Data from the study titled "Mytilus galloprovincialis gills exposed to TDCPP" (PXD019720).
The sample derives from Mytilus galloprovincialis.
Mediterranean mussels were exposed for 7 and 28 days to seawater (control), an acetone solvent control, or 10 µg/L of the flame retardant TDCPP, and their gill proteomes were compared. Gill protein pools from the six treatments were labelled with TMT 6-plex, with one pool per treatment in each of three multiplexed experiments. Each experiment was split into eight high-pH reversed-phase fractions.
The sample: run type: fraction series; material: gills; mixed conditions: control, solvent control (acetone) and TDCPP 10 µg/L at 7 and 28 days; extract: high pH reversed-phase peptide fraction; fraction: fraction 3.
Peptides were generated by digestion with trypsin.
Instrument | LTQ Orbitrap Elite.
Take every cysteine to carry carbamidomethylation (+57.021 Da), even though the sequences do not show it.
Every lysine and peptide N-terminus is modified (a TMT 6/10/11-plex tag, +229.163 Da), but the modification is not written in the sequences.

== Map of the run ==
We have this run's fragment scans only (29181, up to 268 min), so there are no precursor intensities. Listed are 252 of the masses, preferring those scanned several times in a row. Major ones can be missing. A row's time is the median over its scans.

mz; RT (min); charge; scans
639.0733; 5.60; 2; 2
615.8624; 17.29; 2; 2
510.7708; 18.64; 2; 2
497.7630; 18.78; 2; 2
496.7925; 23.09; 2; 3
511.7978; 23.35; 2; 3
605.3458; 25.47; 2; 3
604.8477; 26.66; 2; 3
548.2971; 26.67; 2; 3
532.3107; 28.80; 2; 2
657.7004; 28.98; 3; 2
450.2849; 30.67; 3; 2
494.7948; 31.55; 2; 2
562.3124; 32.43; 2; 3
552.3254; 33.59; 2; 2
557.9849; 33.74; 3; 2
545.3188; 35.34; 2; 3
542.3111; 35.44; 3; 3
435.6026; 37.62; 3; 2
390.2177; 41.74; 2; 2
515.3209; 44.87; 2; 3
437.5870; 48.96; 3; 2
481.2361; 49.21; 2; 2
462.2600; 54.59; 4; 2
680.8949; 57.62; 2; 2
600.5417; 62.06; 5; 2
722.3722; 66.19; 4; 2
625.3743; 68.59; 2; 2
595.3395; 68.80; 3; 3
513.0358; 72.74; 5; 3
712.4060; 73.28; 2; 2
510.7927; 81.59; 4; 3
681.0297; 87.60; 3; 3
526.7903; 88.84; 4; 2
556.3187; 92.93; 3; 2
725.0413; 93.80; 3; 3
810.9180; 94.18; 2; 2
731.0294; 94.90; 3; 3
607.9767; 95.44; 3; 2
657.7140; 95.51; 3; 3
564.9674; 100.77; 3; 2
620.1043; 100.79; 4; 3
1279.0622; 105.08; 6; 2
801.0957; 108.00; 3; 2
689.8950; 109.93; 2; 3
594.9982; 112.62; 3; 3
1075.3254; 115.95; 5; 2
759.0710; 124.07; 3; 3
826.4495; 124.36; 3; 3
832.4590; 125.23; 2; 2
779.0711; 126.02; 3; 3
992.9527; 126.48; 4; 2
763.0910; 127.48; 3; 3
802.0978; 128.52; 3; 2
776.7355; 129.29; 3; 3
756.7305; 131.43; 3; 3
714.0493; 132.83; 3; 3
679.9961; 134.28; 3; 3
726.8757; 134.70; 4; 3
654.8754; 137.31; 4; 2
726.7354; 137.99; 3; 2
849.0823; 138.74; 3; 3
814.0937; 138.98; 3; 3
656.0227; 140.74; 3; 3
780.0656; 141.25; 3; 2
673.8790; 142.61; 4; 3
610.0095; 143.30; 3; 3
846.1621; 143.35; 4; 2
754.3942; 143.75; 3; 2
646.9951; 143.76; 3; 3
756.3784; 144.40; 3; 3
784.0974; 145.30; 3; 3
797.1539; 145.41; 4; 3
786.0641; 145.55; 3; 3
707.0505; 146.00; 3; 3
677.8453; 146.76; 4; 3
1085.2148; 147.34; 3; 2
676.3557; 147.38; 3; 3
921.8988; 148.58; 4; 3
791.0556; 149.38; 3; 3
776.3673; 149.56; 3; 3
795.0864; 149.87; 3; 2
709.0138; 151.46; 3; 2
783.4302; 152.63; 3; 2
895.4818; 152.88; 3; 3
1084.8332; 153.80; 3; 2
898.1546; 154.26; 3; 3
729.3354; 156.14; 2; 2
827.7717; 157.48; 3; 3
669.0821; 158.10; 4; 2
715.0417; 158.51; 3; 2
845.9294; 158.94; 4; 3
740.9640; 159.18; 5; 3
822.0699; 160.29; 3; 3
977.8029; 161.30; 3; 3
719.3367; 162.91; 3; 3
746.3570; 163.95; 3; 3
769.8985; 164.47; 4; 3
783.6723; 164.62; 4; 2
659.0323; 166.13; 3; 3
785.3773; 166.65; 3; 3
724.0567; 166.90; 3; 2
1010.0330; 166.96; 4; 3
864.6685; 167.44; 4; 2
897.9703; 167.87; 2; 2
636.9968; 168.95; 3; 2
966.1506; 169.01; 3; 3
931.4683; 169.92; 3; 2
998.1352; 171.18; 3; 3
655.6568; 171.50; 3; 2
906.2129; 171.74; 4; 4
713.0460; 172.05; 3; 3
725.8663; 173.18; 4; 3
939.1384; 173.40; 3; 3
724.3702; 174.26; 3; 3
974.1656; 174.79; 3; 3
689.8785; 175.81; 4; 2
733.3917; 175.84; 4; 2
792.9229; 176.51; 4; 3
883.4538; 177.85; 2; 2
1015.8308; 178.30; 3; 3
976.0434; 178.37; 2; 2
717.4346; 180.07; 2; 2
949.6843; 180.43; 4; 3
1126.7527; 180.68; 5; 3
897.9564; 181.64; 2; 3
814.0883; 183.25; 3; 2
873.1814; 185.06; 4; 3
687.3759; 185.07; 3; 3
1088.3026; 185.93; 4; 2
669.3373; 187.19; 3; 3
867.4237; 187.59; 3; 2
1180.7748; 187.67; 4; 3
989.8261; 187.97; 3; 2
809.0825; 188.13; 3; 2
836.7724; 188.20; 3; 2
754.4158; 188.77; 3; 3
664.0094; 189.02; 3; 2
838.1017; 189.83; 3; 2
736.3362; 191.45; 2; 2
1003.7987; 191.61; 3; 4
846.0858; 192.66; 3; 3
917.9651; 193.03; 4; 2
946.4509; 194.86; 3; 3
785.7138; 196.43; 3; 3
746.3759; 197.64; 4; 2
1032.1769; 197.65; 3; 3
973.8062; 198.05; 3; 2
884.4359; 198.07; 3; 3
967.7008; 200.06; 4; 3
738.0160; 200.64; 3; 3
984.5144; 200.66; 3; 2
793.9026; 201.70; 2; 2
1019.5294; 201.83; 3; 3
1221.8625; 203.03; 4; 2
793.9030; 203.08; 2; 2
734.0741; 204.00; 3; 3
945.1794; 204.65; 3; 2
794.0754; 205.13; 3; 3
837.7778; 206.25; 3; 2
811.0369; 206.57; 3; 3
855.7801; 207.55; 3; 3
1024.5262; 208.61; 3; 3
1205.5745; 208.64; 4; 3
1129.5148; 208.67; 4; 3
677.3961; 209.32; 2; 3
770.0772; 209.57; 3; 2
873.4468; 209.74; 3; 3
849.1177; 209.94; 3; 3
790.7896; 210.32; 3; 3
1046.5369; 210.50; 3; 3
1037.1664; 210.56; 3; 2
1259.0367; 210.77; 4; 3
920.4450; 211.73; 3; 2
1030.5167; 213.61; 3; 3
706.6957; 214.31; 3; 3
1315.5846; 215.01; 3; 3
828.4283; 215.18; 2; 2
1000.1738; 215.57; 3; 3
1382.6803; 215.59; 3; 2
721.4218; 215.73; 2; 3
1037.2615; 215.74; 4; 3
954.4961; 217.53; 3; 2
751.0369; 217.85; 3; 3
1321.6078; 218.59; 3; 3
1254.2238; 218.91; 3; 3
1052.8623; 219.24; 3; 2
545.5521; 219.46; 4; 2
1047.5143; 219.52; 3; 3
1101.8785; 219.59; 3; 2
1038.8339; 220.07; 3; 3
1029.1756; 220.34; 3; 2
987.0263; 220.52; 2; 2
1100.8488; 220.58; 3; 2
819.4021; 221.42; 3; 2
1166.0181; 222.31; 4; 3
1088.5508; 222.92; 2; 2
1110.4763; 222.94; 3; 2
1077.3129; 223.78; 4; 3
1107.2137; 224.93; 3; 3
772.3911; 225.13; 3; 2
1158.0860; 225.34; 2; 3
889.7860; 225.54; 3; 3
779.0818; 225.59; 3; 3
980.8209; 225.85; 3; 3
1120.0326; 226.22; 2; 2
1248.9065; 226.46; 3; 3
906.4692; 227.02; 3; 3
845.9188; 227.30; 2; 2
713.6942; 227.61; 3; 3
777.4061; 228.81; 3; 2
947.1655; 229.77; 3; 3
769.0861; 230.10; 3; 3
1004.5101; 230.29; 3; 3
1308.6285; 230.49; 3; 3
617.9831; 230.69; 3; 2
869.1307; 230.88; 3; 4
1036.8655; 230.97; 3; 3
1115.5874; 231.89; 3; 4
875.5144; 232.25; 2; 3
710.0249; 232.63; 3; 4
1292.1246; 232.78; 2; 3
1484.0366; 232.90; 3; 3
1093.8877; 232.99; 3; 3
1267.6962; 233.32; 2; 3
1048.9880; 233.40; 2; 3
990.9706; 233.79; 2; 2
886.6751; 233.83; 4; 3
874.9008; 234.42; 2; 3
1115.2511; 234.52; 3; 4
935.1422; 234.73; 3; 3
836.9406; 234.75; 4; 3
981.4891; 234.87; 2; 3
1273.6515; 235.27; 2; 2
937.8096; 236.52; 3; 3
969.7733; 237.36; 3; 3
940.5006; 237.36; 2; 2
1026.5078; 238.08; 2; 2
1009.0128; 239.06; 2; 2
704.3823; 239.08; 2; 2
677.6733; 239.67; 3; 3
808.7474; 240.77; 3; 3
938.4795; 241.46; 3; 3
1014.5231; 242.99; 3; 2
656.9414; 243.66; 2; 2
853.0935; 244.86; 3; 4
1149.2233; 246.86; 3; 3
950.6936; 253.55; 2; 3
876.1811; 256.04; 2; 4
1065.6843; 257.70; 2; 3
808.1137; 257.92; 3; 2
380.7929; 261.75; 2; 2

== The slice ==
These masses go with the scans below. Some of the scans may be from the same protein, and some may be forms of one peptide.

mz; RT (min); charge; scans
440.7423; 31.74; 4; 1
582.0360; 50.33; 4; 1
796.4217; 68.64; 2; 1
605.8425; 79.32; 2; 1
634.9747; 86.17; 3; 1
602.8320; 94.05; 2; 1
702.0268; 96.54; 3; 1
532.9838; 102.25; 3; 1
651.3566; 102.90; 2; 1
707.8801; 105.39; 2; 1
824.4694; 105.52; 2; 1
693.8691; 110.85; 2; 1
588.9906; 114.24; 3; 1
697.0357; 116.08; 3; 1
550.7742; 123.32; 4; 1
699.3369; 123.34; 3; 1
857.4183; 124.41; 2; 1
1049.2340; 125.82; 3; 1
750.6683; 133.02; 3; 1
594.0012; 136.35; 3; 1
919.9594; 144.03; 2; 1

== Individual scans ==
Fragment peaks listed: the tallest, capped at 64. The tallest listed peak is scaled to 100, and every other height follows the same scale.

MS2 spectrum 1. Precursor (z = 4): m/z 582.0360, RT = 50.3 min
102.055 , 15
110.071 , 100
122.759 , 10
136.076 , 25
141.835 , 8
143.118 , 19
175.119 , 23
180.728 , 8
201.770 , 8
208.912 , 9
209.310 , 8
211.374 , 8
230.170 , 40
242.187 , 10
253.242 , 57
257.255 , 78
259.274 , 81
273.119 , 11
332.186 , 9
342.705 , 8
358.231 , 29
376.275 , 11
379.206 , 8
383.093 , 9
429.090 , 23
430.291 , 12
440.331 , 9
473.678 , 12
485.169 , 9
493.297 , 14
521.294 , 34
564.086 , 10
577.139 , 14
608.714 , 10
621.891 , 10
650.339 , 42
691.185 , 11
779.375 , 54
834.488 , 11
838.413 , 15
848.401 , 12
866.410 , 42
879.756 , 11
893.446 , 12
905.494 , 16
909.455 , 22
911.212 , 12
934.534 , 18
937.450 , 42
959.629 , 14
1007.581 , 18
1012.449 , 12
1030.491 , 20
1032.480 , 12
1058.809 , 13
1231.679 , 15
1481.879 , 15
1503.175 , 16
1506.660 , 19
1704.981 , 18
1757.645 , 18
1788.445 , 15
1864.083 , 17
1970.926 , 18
Peptide call: QYEESAHM[Oxidation]AQEEKDR
Assignment confidence: confident
Ion assignments:
  175.12 y1
  905.49 y5
  838.41 y12++
  358.23 b1
  521.29 b2
  650.34 b3
  779.38 b4
  866.41 b5
  937.45 b6
  273.12 y2-NH3
  848.40 b5-H2O
  493.30 a2
  909.46 a6
  102.06 immonium E
  110.07 immonium H
  136.08 immonium Y
  230.17 intact tag

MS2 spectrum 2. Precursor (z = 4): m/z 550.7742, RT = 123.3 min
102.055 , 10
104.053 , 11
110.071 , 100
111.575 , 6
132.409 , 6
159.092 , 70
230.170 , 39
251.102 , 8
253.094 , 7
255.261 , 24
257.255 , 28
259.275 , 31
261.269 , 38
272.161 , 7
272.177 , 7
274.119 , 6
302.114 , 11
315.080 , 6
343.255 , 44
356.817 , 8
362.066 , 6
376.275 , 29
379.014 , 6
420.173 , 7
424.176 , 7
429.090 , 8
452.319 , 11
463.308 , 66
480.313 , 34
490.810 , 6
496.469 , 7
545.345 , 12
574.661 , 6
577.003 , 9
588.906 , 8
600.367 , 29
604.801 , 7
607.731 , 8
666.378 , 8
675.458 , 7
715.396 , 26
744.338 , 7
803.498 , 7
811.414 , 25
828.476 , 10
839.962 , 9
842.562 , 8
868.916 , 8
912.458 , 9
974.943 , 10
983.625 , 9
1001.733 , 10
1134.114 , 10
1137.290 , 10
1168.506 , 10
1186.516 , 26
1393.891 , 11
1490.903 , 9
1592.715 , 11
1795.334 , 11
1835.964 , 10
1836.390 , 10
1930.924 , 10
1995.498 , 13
Peptide call: LHTDDEMDWLDHSK
Assignment confidence: confident
Ion assignments:
  376.28 y1
  463.31 y2
  600.37 y3
  715.40 y4
  828.48 y5
  343.26 b1
  480.31 b2
  811.41 b5
  1186.52 b8
  744.34 y10-NH3++
  1168.51 b8-H2O
  452.32 a2
  253.09 internal DH
  274.12 internal DW-CO
  302.11 internal DW
  102.06 immonium E
  104.05 immonium M
  110.07 immonium H
  159.09 immonium W
  230.17 intact tag

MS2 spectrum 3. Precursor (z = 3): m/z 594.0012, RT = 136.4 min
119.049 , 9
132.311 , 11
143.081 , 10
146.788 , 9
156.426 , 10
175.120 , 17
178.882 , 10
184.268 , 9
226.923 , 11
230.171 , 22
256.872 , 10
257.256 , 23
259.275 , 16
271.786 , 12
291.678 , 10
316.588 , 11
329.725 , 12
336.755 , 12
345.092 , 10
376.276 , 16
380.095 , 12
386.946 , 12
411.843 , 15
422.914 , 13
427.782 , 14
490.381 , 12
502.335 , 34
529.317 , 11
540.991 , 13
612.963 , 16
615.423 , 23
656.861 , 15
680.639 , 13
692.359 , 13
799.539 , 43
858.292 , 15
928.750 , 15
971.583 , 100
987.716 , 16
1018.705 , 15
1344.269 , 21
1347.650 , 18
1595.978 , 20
Peptide call: no peptide assigned

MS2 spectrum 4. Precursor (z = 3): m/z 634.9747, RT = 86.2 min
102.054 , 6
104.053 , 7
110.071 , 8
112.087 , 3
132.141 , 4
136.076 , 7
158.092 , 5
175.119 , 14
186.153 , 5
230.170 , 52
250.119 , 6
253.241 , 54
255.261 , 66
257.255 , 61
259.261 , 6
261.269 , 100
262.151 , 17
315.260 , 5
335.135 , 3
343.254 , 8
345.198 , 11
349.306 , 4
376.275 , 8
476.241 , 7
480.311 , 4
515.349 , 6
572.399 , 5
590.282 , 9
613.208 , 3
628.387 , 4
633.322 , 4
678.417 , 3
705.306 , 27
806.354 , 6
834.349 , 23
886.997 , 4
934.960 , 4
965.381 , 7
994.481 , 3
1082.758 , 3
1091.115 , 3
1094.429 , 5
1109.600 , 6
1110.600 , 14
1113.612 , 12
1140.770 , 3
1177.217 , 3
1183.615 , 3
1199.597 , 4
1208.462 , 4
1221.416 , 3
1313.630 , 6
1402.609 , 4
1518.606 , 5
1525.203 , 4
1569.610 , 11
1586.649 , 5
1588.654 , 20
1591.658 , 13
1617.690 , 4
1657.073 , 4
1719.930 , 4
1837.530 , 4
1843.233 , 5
Peptide call: DMNDEMENYKR
Assignment confidence: confident
Ion assignments:
  175.12 y1
  1313.63 y8
  345.20 b1
  476.24 b2
  590.28 b3
  705.31 b4
  834.35 b5
  965.38 b6
  1094.43 b7
  1208.46 b8
  158.09 y1-NH3
  515.35 y2-NH3
  678.42 y3-NH3
  806.35 a5
  102.05 immonium E
  104.05 immonium M
  112.09 immonium R-NH3
  136.08 immonium Y
  230.17 intact tag

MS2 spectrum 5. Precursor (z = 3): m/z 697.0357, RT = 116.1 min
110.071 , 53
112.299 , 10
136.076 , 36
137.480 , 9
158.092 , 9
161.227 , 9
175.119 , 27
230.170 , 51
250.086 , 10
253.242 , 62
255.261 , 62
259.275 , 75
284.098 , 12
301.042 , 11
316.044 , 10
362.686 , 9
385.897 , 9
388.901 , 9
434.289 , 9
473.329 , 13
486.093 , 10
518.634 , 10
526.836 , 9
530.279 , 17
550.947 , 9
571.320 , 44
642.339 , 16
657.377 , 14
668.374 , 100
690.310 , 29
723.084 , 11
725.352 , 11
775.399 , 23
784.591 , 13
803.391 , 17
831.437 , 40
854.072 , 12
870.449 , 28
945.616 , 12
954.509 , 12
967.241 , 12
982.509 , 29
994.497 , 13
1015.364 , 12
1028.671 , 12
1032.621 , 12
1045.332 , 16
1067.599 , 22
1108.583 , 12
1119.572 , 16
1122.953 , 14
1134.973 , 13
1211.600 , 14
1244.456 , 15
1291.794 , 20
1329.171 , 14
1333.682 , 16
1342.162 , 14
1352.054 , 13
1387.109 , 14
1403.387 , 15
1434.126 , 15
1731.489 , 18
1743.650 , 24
Peptide call: RSEGPPELYYPPGLER
Assignment confidence: fairly confident
Ion assignments:
  175.12 y1
  571.32 y5
  668.37 y6
  831.44 y7
  994.50 y8
  1333.68 y11
  982.51 b7
  158.09 y1-NH3
  642.34 b4-NH3
  136.08 immonium Y
  230.17 intact tag

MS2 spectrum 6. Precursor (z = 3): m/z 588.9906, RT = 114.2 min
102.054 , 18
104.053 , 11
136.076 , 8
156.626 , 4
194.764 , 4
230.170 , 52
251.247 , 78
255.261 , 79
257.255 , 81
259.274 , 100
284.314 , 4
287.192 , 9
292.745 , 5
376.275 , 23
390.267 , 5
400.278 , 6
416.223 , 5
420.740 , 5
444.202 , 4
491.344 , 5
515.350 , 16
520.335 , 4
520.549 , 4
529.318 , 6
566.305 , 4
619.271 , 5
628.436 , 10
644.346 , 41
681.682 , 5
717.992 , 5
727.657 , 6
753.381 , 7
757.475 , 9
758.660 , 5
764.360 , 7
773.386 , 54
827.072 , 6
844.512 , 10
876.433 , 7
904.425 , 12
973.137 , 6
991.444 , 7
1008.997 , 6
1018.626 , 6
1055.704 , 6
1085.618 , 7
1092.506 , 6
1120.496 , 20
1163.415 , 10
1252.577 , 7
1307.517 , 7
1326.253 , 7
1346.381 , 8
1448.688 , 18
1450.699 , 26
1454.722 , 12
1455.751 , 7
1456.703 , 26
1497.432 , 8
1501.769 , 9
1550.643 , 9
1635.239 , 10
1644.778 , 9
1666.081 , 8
Peptide call: GLEDEMSELRK
Assignment confidence: confident
Ion assignments:
  376.28 y1
  287.19 b1
  400.28 b2
  529.32 b3
  644.35 b4
  773.39 b5
  904.43 b6
  1120.50 b8
  515.35 y2-NH3
  628.44 y3-NH3
  757.48 y4-NH3
  844.51 y5-NH3
  876.43 a6
  1092.51 a8
  102.05 immonium E
  104.05 immonium M
  230.17 intact tag

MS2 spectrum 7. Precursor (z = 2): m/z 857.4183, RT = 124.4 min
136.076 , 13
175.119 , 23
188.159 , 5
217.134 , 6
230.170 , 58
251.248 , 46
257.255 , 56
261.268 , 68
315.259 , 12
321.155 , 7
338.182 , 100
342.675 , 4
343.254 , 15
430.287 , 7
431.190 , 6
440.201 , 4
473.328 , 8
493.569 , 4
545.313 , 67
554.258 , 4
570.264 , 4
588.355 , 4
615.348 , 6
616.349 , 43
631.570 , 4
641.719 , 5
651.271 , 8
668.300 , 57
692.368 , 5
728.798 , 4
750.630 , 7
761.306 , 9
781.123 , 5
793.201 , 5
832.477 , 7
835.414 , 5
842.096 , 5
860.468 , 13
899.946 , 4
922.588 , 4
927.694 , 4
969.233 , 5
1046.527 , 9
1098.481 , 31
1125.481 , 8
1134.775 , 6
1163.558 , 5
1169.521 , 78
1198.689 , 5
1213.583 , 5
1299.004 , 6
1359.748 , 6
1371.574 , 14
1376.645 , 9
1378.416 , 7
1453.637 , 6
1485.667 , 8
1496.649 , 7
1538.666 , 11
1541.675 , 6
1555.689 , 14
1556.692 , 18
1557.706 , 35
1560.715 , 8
Peptide call: LSDAPFADNTDYR
Assignment confidence: confident
Ion assignments:
  175.12 y1
  338.18 y2
  554.26 y4
  668.30 y5
  1098.48 y9
  1169.52 y10
  1371.57 y12
  343.25 b1
  430.29 b2
  545.31 b3
  616.35 b4
  860.47 b6
  1046.53 b8
  1376.65 b11
  321.16 y2-NH3
  651.27 y5-NH3
  315.26 a1
  588.36 a4
  832.48 a6
  431.19 internal DAPF
  136.08 immonium Y
  230.17 intact tag

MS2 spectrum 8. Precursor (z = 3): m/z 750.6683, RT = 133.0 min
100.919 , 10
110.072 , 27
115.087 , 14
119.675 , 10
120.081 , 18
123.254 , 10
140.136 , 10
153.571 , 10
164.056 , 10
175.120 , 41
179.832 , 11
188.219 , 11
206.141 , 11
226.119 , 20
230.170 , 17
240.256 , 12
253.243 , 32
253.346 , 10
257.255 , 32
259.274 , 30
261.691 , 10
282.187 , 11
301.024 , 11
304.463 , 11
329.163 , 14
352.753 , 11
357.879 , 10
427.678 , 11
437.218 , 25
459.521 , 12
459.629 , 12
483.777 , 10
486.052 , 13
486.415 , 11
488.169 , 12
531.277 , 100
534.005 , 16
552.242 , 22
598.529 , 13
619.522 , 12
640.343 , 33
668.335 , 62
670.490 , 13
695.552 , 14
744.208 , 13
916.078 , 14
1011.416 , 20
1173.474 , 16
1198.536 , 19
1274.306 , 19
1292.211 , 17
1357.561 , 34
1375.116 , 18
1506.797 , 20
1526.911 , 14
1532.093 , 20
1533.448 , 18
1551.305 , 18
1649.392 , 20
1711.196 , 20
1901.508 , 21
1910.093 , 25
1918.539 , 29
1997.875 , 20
Peptide call: WDHPQMNTACLDDFDR
Assignment confidence: fairly confident
Ion assignments:
  175.12 y1
  437.22 y3
  552.24 y4
  1011.42 y8
  1357.56 y11
  531.28 b2
  668.34 b3
  640.34 a3
  110.07 immonium H
  120.08 immonium F
  230.17 intact tag

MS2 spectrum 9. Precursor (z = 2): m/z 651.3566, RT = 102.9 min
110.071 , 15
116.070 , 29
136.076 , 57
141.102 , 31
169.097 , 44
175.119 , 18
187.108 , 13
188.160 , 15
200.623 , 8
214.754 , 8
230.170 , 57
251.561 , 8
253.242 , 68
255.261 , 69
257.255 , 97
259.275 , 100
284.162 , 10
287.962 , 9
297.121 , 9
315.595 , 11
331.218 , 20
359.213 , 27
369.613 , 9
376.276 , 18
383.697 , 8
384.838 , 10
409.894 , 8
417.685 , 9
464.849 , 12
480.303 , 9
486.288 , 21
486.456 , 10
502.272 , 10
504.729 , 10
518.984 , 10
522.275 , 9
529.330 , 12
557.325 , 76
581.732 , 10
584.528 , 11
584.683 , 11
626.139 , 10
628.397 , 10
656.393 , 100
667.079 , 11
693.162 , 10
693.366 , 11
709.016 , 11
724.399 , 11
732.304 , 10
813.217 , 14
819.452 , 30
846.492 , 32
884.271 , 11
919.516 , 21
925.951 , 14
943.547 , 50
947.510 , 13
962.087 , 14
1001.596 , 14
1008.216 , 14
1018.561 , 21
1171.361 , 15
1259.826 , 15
Peptide call: GAAGAVYQAPAP
Assignment confidence: confident
Ion assignments:
  116.07 y1
  187.11 y2
  284.16 y3
  486.29 b4
  557.33 b5
  656.39 b6
  819.45 b7
  947.51 b8
  1018.56 b9
  169.10 y2-H2O
  529.33 a5
  628.40 a6
  919.52 a8
  136.08 immonium Y
  230.17 intact tag

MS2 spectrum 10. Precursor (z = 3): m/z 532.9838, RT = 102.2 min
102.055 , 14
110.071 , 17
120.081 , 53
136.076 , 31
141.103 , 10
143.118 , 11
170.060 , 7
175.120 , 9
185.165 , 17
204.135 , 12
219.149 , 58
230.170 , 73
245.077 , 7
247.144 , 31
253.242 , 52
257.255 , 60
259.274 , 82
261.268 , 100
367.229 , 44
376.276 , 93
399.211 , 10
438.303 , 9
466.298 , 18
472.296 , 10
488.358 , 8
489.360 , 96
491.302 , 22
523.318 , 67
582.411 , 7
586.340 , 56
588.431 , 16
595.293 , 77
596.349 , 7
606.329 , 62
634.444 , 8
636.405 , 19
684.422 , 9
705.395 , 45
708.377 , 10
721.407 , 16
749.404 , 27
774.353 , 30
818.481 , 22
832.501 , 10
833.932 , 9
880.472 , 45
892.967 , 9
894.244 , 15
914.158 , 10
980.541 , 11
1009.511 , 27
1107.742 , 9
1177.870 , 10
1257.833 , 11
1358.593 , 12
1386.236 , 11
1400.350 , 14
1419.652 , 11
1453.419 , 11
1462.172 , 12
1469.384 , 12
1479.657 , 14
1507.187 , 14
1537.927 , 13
Peptide call: HVGLEDEVLK
Assignment confidence: confident
Ion assignments:
  376.28 y1
  489.36 y2
  588.43 y3
  832.50 y5
  367.23 b1
  466.30 b2
  523.32 b3
  636.41 b4
  880.47 b6
  1009.51 b7
  438.30 a2
  102.06 immonium E
  110.07 immonium H
  230.17 intact tag

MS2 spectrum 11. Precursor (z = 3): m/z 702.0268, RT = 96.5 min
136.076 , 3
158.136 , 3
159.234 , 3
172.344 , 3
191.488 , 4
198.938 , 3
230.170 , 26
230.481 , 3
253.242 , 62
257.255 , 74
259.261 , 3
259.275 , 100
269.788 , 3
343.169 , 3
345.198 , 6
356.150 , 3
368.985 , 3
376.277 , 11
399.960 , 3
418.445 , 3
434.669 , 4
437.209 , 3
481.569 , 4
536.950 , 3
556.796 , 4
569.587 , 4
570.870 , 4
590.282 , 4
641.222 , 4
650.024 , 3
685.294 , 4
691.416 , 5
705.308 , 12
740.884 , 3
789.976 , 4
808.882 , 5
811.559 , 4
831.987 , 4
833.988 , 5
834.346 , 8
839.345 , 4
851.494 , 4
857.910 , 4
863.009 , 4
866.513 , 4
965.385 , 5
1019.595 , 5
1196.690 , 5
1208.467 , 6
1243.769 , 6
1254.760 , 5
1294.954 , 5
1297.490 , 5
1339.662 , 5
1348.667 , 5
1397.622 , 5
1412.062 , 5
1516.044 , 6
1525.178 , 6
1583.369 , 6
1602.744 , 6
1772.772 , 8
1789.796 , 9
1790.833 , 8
Peptide call: DMNDEMENYKK
Assignment confidence: fairly confident
Ion assignments:
  376.28 y1
  345.20 b1
  590.28 b3
  705.31 b4
  834.35 b5
  965.39 b6
  1208.47 b8
  136.08 immonium Y
  230.17 intact tag

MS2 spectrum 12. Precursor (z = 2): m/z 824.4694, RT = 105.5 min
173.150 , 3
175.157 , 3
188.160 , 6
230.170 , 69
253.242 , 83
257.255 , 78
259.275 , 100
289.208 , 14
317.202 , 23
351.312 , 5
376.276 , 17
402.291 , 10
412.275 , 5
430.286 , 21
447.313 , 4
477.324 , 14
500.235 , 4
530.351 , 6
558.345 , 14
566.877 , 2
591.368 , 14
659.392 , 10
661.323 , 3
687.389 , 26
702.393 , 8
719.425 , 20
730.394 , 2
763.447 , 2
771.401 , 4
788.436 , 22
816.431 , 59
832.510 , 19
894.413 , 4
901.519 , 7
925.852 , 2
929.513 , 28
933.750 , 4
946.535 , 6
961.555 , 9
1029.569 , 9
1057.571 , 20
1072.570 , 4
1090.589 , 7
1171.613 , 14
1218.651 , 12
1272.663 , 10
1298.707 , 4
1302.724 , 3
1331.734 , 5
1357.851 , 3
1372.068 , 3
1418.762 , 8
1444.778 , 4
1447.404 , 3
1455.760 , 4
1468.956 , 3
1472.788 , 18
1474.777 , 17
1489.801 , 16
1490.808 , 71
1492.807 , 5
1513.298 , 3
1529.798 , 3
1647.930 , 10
Peptide call: SLQEELQNTK
Assignment confidence: confident
Ion assignments:
  376.28 y1
  477.32 y2
  591.37 y3
  719.43 y4
  832.51 y5
  961.56 y6
  1090.59 y7
  1218.65 y8
  1331.73 y9
  317.20 b1
  430.29 b2
  558.35 b3
  687.39 b4
  816.43 b5
  929.51 b6
  1057.57 b7
  1171.61 b8
  1272.66 b9
  702.39 y4-NH3
  412.28 b2-H2O
  289.21 a1
  402.29 a2
  530.35 a3
  659.39 a4
  788.44 a5
  901.52 a6
  1647.93 prec
  500.24 internal LQEE
  230.17 intact tag

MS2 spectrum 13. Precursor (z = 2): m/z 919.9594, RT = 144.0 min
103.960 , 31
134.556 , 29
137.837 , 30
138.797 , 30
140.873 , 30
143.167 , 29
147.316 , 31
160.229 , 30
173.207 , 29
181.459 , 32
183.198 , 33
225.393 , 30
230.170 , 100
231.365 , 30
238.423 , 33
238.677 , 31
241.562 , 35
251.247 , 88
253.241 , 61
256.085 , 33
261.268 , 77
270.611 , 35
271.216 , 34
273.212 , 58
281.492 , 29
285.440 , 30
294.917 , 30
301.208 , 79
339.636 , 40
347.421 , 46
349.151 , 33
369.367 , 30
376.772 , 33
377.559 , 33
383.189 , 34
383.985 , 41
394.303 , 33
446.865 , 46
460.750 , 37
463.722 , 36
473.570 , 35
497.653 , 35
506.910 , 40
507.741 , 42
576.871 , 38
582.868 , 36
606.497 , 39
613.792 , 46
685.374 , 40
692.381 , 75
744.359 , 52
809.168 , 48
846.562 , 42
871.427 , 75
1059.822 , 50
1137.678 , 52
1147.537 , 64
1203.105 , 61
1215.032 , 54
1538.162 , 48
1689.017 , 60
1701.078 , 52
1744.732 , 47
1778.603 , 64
Peptide call: ALYDFEPGNADEIR
Assignment confidence: tentative
Ion assignments:
  871.43 y8
  1147.54 y10
  301.21 b1
  692.38 b4
  273.21 a1
  230.17 intact tag

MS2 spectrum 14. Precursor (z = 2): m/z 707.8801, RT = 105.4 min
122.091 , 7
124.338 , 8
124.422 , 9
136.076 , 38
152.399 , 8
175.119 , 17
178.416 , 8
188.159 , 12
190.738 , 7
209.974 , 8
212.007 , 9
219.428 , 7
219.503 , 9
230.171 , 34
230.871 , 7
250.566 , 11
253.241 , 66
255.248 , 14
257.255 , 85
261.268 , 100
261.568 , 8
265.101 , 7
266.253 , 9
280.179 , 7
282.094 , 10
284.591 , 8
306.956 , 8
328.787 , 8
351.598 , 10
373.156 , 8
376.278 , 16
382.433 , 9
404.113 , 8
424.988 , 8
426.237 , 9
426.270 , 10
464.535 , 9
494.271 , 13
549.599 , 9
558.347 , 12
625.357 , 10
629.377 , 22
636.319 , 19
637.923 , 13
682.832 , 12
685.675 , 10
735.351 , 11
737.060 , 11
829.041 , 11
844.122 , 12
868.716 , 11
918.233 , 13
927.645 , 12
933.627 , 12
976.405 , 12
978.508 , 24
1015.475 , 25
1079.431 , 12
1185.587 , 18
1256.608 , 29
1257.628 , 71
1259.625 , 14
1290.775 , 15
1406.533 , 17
Peptide call: GIGTAYEGYVR
Assignment confidence: fairly confident
Ion assignments:
  175.12 y1
  494.27 y4
  1015.48 y9
  558.35 b4
  629.38 b5
  978.51 b8
  136.08 immonium Y
  230.17 intact tag

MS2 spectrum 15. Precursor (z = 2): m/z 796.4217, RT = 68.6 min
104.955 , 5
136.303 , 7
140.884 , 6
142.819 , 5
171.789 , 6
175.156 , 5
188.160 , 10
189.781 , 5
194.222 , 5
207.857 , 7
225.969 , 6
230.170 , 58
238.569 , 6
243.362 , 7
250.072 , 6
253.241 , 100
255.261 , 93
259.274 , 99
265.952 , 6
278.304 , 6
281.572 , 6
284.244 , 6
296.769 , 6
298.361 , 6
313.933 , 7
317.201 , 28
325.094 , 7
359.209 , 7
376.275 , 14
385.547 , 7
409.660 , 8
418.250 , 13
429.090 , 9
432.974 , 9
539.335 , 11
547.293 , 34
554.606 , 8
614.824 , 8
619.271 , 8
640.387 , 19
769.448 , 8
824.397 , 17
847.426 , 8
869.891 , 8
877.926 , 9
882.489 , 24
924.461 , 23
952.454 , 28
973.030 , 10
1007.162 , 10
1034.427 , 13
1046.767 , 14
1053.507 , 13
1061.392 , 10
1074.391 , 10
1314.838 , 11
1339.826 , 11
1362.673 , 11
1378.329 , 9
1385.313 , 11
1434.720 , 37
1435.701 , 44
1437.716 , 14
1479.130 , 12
Peptide call: STEYNQTYK
Assignment confidence: confident
Ion assignments:
  376.28 y1
  539.34 y2
  640.39 y3
  882.49 y5
  317.20 b1
  418.25 b2
  547.29 b3
  824.40 b5
  952.45 b6
  1053.51 b7
  924.46 a6
  230.17 intact tag

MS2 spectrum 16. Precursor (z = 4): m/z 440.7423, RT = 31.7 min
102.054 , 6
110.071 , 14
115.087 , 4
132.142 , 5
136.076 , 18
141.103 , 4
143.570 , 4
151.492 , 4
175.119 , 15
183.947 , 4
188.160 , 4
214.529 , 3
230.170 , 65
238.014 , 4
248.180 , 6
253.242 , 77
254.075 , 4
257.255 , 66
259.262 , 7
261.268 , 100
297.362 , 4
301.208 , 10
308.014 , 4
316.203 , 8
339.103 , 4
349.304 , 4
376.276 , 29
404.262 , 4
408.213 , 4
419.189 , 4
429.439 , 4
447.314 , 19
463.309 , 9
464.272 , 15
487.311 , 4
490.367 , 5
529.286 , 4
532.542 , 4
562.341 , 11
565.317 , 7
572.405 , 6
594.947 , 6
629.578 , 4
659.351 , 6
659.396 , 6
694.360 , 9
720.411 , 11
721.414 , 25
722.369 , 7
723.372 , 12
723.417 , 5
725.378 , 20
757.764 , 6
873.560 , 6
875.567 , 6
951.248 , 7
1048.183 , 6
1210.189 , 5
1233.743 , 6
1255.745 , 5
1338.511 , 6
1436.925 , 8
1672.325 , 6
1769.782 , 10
Peptide call: AYTEHRNPDAK
Assignment confidence: confident
Ion assignments:
  376.28 y1
  447.31 y2
  562.34 y3
  659.40 y4
  301.21 b1
  464.27 b2
  565.32 b3
  694.36 b4
  102.05 immonium E
  110.07 immonium H
  136.08 immonium Y
  230.17 intact tag

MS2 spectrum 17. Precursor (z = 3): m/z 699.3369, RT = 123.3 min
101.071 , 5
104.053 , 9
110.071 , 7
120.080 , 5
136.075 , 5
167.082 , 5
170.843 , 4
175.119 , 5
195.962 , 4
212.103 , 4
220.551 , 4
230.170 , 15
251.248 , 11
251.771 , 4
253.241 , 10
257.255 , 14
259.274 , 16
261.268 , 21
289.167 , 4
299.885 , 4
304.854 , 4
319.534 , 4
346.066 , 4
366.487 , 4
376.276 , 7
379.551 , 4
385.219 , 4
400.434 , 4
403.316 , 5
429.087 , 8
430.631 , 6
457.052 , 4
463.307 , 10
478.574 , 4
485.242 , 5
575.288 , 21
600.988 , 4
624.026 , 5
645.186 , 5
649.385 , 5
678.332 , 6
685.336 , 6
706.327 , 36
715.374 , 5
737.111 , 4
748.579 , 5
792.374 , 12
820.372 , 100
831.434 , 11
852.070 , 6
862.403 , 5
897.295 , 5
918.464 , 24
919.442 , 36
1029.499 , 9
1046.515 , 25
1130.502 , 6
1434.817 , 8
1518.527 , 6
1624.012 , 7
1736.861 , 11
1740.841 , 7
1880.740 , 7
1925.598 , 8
Peptide call: ESEMNVMQSSLEQAQR
Assignment confidence: confident
Ion assignments:
  175.12 y1
  831.43 y7
  918.46 y8
  1046.52 y9
  575.29 b3
  706.33 b4
  820.37 b5
  919.44 b6
  485.24 y4-NH3
  1029.50 y9-NH3
  678.33 a4
  792.37 a5
  101.07 immonium Q
  104.05 immonium M
  230.17 intact tag

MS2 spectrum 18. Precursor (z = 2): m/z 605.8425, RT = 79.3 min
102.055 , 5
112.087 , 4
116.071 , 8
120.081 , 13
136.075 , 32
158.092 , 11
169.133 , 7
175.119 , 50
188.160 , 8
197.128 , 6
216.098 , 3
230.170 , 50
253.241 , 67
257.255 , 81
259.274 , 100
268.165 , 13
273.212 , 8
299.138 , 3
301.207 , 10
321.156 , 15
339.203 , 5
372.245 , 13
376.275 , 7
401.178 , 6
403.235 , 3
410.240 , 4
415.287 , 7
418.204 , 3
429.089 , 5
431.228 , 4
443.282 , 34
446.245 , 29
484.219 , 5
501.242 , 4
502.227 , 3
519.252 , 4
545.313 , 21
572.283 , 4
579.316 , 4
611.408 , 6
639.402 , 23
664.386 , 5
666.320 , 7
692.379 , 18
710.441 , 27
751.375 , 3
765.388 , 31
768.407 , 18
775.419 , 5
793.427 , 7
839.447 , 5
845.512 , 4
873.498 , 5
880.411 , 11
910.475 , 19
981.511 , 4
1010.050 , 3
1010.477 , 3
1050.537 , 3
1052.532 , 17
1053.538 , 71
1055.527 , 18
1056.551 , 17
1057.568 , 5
Peptide call: AAAPVAYYR
Assignment confidence: confident
Ion assignments:
  175.12 y1
  501.24 y3
  572.28 y4
  768.41 y6
  839.45 y7
  910.48 y8
  301.21 b1
  372.25 b2
  443.28 b3
  639.40 b5
  710.44 b6
  873.50 b7
  158.09 y1-NH3
  321.16 y2-NH3
  484.22 y3-NH3
  751.38 y6-NH3
  273.21 a1
  415.29 a3
  611.41 a5
  845.51 a7
  268.17 internal APV
  339.20 internal AAPV
  431.23 internal PVAY
  112.09 immonium R-NH3
  136.08 immonium Y
  230.17 intact tag

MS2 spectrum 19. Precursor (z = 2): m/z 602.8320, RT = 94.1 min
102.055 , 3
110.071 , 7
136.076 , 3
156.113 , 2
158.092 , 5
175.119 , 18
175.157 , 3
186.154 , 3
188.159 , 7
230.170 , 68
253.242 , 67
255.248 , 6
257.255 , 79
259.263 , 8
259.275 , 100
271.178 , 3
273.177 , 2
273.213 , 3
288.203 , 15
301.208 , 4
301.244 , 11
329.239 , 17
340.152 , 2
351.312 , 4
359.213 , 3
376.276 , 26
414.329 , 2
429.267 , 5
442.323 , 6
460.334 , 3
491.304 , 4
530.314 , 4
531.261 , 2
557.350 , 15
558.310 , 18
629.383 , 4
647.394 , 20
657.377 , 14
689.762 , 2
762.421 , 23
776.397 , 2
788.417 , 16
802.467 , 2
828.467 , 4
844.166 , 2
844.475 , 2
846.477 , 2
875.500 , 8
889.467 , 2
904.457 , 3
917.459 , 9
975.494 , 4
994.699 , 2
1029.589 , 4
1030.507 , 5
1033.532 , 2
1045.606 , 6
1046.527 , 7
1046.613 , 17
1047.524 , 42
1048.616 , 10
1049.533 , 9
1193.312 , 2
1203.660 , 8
Peptide call: AQEVMELR
Assignment confidence: confident
Ion assignments:
  175.12 y1
  288.20 y2
  776.40 y6
  904.46 y7
  301.21 b1
  429.27 b2
  558.31 b3
  657.38 b4
  788.42 b5
  917.46 b6
  158.09 y1-NH3
  271.18 y2-NH3
  531.26 y4-NH3
  273.21 a1
  530.31 a3
  629.38 a4
  889.47 a6
  102.06 immonium E
  230.17 intact tag

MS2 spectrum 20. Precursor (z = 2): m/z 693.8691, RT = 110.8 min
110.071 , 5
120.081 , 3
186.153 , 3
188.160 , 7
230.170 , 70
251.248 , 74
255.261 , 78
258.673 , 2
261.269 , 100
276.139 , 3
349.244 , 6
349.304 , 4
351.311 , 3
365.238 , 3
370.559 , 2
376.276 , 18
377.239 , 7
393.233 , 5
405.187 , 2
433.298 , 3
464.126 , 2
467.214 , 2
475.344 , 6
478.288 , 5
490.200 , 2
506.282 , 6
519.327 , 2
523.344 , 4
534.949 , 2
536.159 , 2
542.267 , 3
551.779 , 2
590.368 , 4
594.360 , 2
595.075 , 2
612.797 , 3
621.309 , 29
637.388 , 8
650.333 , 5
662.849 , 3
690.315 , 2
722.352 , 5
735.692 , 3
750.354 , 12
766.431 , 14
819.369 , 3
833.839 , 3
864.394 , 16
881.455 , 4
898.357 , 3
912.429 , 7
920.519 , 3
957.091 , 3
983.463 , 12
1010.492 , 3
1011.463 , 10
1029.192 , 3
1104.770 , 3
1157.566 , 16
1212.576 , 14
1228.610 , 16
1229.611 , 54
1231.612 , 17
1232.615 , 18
Peptide call: FEDENFK
Assignment confidence: confident
Ion assignments:
  376.28 y1
  523.34 y2
  637.39 y3
  766.43 y4
  881.46 y5
  1010.49 y6
  377.24 b1
  506.28 b2
  621.31 b3
  750.35 b4
  864.39 b5
  1011.46 b6
  349.24 a1
  478.29 a2
  722.35 a4
  983.46 a6
  120.08 immonium F
  230.17 intact tag

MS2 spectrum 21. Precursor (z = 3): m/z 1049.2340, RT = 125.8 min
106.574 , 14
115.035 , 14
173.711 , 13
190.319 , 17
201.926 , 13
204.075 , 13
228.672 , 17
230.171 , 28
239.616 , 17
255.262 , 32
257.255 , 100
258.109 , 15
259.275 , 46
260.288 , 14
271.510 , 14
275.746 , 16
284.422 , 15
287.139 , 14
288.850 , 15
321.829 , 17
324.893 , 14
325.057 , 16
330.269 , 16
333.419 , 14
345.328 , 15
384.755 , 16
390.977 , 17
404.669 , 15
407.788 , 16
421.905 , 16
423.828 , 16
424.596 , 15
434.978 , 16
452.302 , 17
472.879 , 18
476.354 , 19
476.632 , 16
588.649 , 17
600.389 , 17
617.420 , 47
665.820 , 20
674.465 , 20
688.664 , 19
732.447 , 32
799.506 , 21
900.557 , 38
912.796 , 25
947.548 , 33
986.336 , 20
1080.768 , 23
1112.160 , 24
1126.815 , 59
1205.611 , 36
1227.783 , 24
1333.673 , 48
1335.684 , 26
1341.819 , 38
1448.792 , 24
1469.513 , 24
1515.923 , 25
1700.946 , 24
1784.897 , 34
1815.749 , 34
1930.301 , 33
Peptide call: KSPELTLNDENIQEETNDQIK
Assignment confidence: fairly confident
Ion assignments:
  617.42 y3
  732.45 y4
  947.55 y6
  1205.61 y8
  1333.67 y9
  674.47 b2
  900.56 b4
  1227.78 b7
  1341.82 b8
  600.39 y3-NH3
  230.17 intact tag

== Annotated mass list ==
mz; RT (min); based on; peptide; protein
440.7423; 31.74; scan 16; AYTEHRNPDAK; KMO
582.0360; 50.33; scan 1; QYEESAHM[Oxidation]AQEEKDR; Radixin (A0A8B6D723)
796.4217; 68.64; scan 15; STEYNQTYK; Uncharacterized protein (A0A8B6H4Z9)
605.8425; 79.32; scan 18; AAAPVAYYR; Collagen, type IV, alpha (A0A8B6EZ83)
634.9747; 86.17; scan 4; DMNDEMENYKR; a variant or close relative of Radixin (A0A8B6D723)
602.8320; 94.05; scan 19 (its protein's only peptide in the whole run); AQEVMELR; Signal transducer and activator of transcription 5B (A0A8B6EWX1) (rests on one peptide)
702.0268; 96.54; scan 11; DMNDEMENYKK; Radixin (A0A8B6D723)
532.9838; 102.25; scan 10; HVGLEDEVLK; KMO
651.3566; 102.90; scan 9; GAAGAVYQAPAP; Collagen, type IV, alpha (A0A8B6EZ83)
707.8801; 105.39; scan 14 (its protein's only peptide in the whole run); GIGTAYEGYVR; non-specific serine/threonine protein kinase (A0A8B6BV93) (rests on one peptide)
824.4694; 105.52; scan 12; SLQEELQNTK; Radixin (A0A8B6D723)
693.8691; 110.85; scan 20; FEDENFK; Peptidyl-prolyl cis-trans isomerase (A0A8B6BIH5)
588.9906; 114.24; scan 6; GLEDEMSELRK; Collagen, type IV, alpha (A0A8B6EZ83)
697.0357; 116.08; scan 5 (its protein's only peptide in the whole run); RSEGPPELYYPPGLER; Leucine-rich repeat-containing protein 72 (A0A8B6E383) (rests on one peptide)
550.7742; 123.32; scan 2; LHTDDEMDWLDHSK; Talin (A0A8B6F0P5)
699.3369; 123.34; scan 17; ESEMNVMQSSLEQAQR; Radixin (A0A8B6D723)
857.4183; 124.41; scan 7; LSDAPFADNTDYR; Uncharacterized protein (A0A8B6H4Z9)
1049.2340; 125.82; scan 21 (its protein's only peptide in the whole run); KSPELTLNDENIQEETNDQIK; Lysine-specific demethylase 8 (A0A8B6EKY0) (rests on one peptide)
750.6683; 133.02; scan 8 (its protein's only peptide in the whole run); WDHPQMNTACLDDFDR; cAMP-dependent protein kinase (A0A8B6GI48) (rests on one peptide)
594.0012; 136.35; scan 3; unassigned; -
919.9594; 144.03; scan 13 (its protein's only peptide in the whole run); ALYDFEPGNADEIR (uncertain); Growth factor receptor-binding protein 2 (A0A8B6FJI3), if the peptide is right (rests on one peptide)

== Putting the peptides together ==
- Scans 1, 4, 11, 12 and 17: 5 peptides of Radixin (MGAL_10B004859, A0A8B6D723) or of its close relatives.
- Scans 6, 9 and 18: 3 peptides of Collagen, type IV, alpha (MGAL_10B056450, A0A8B6EZ83). These scans cover residues 28-38, 72-80 and 264-275 of its 292 residues.
- Scans 7 and 15: 2 peptides of Uncharacterized protein (MGAL_10B021404, A0A8B6H4Z9). These scans cover residues 32-40 and 192-204 of its 449 residues.
- Scans 10 and 16: 2 peptides of Kynurenine 3-monooxygenase (KMO, A0A8B6GCU5). These scans cover residues 67-76 and 344-354 of its 467 residues.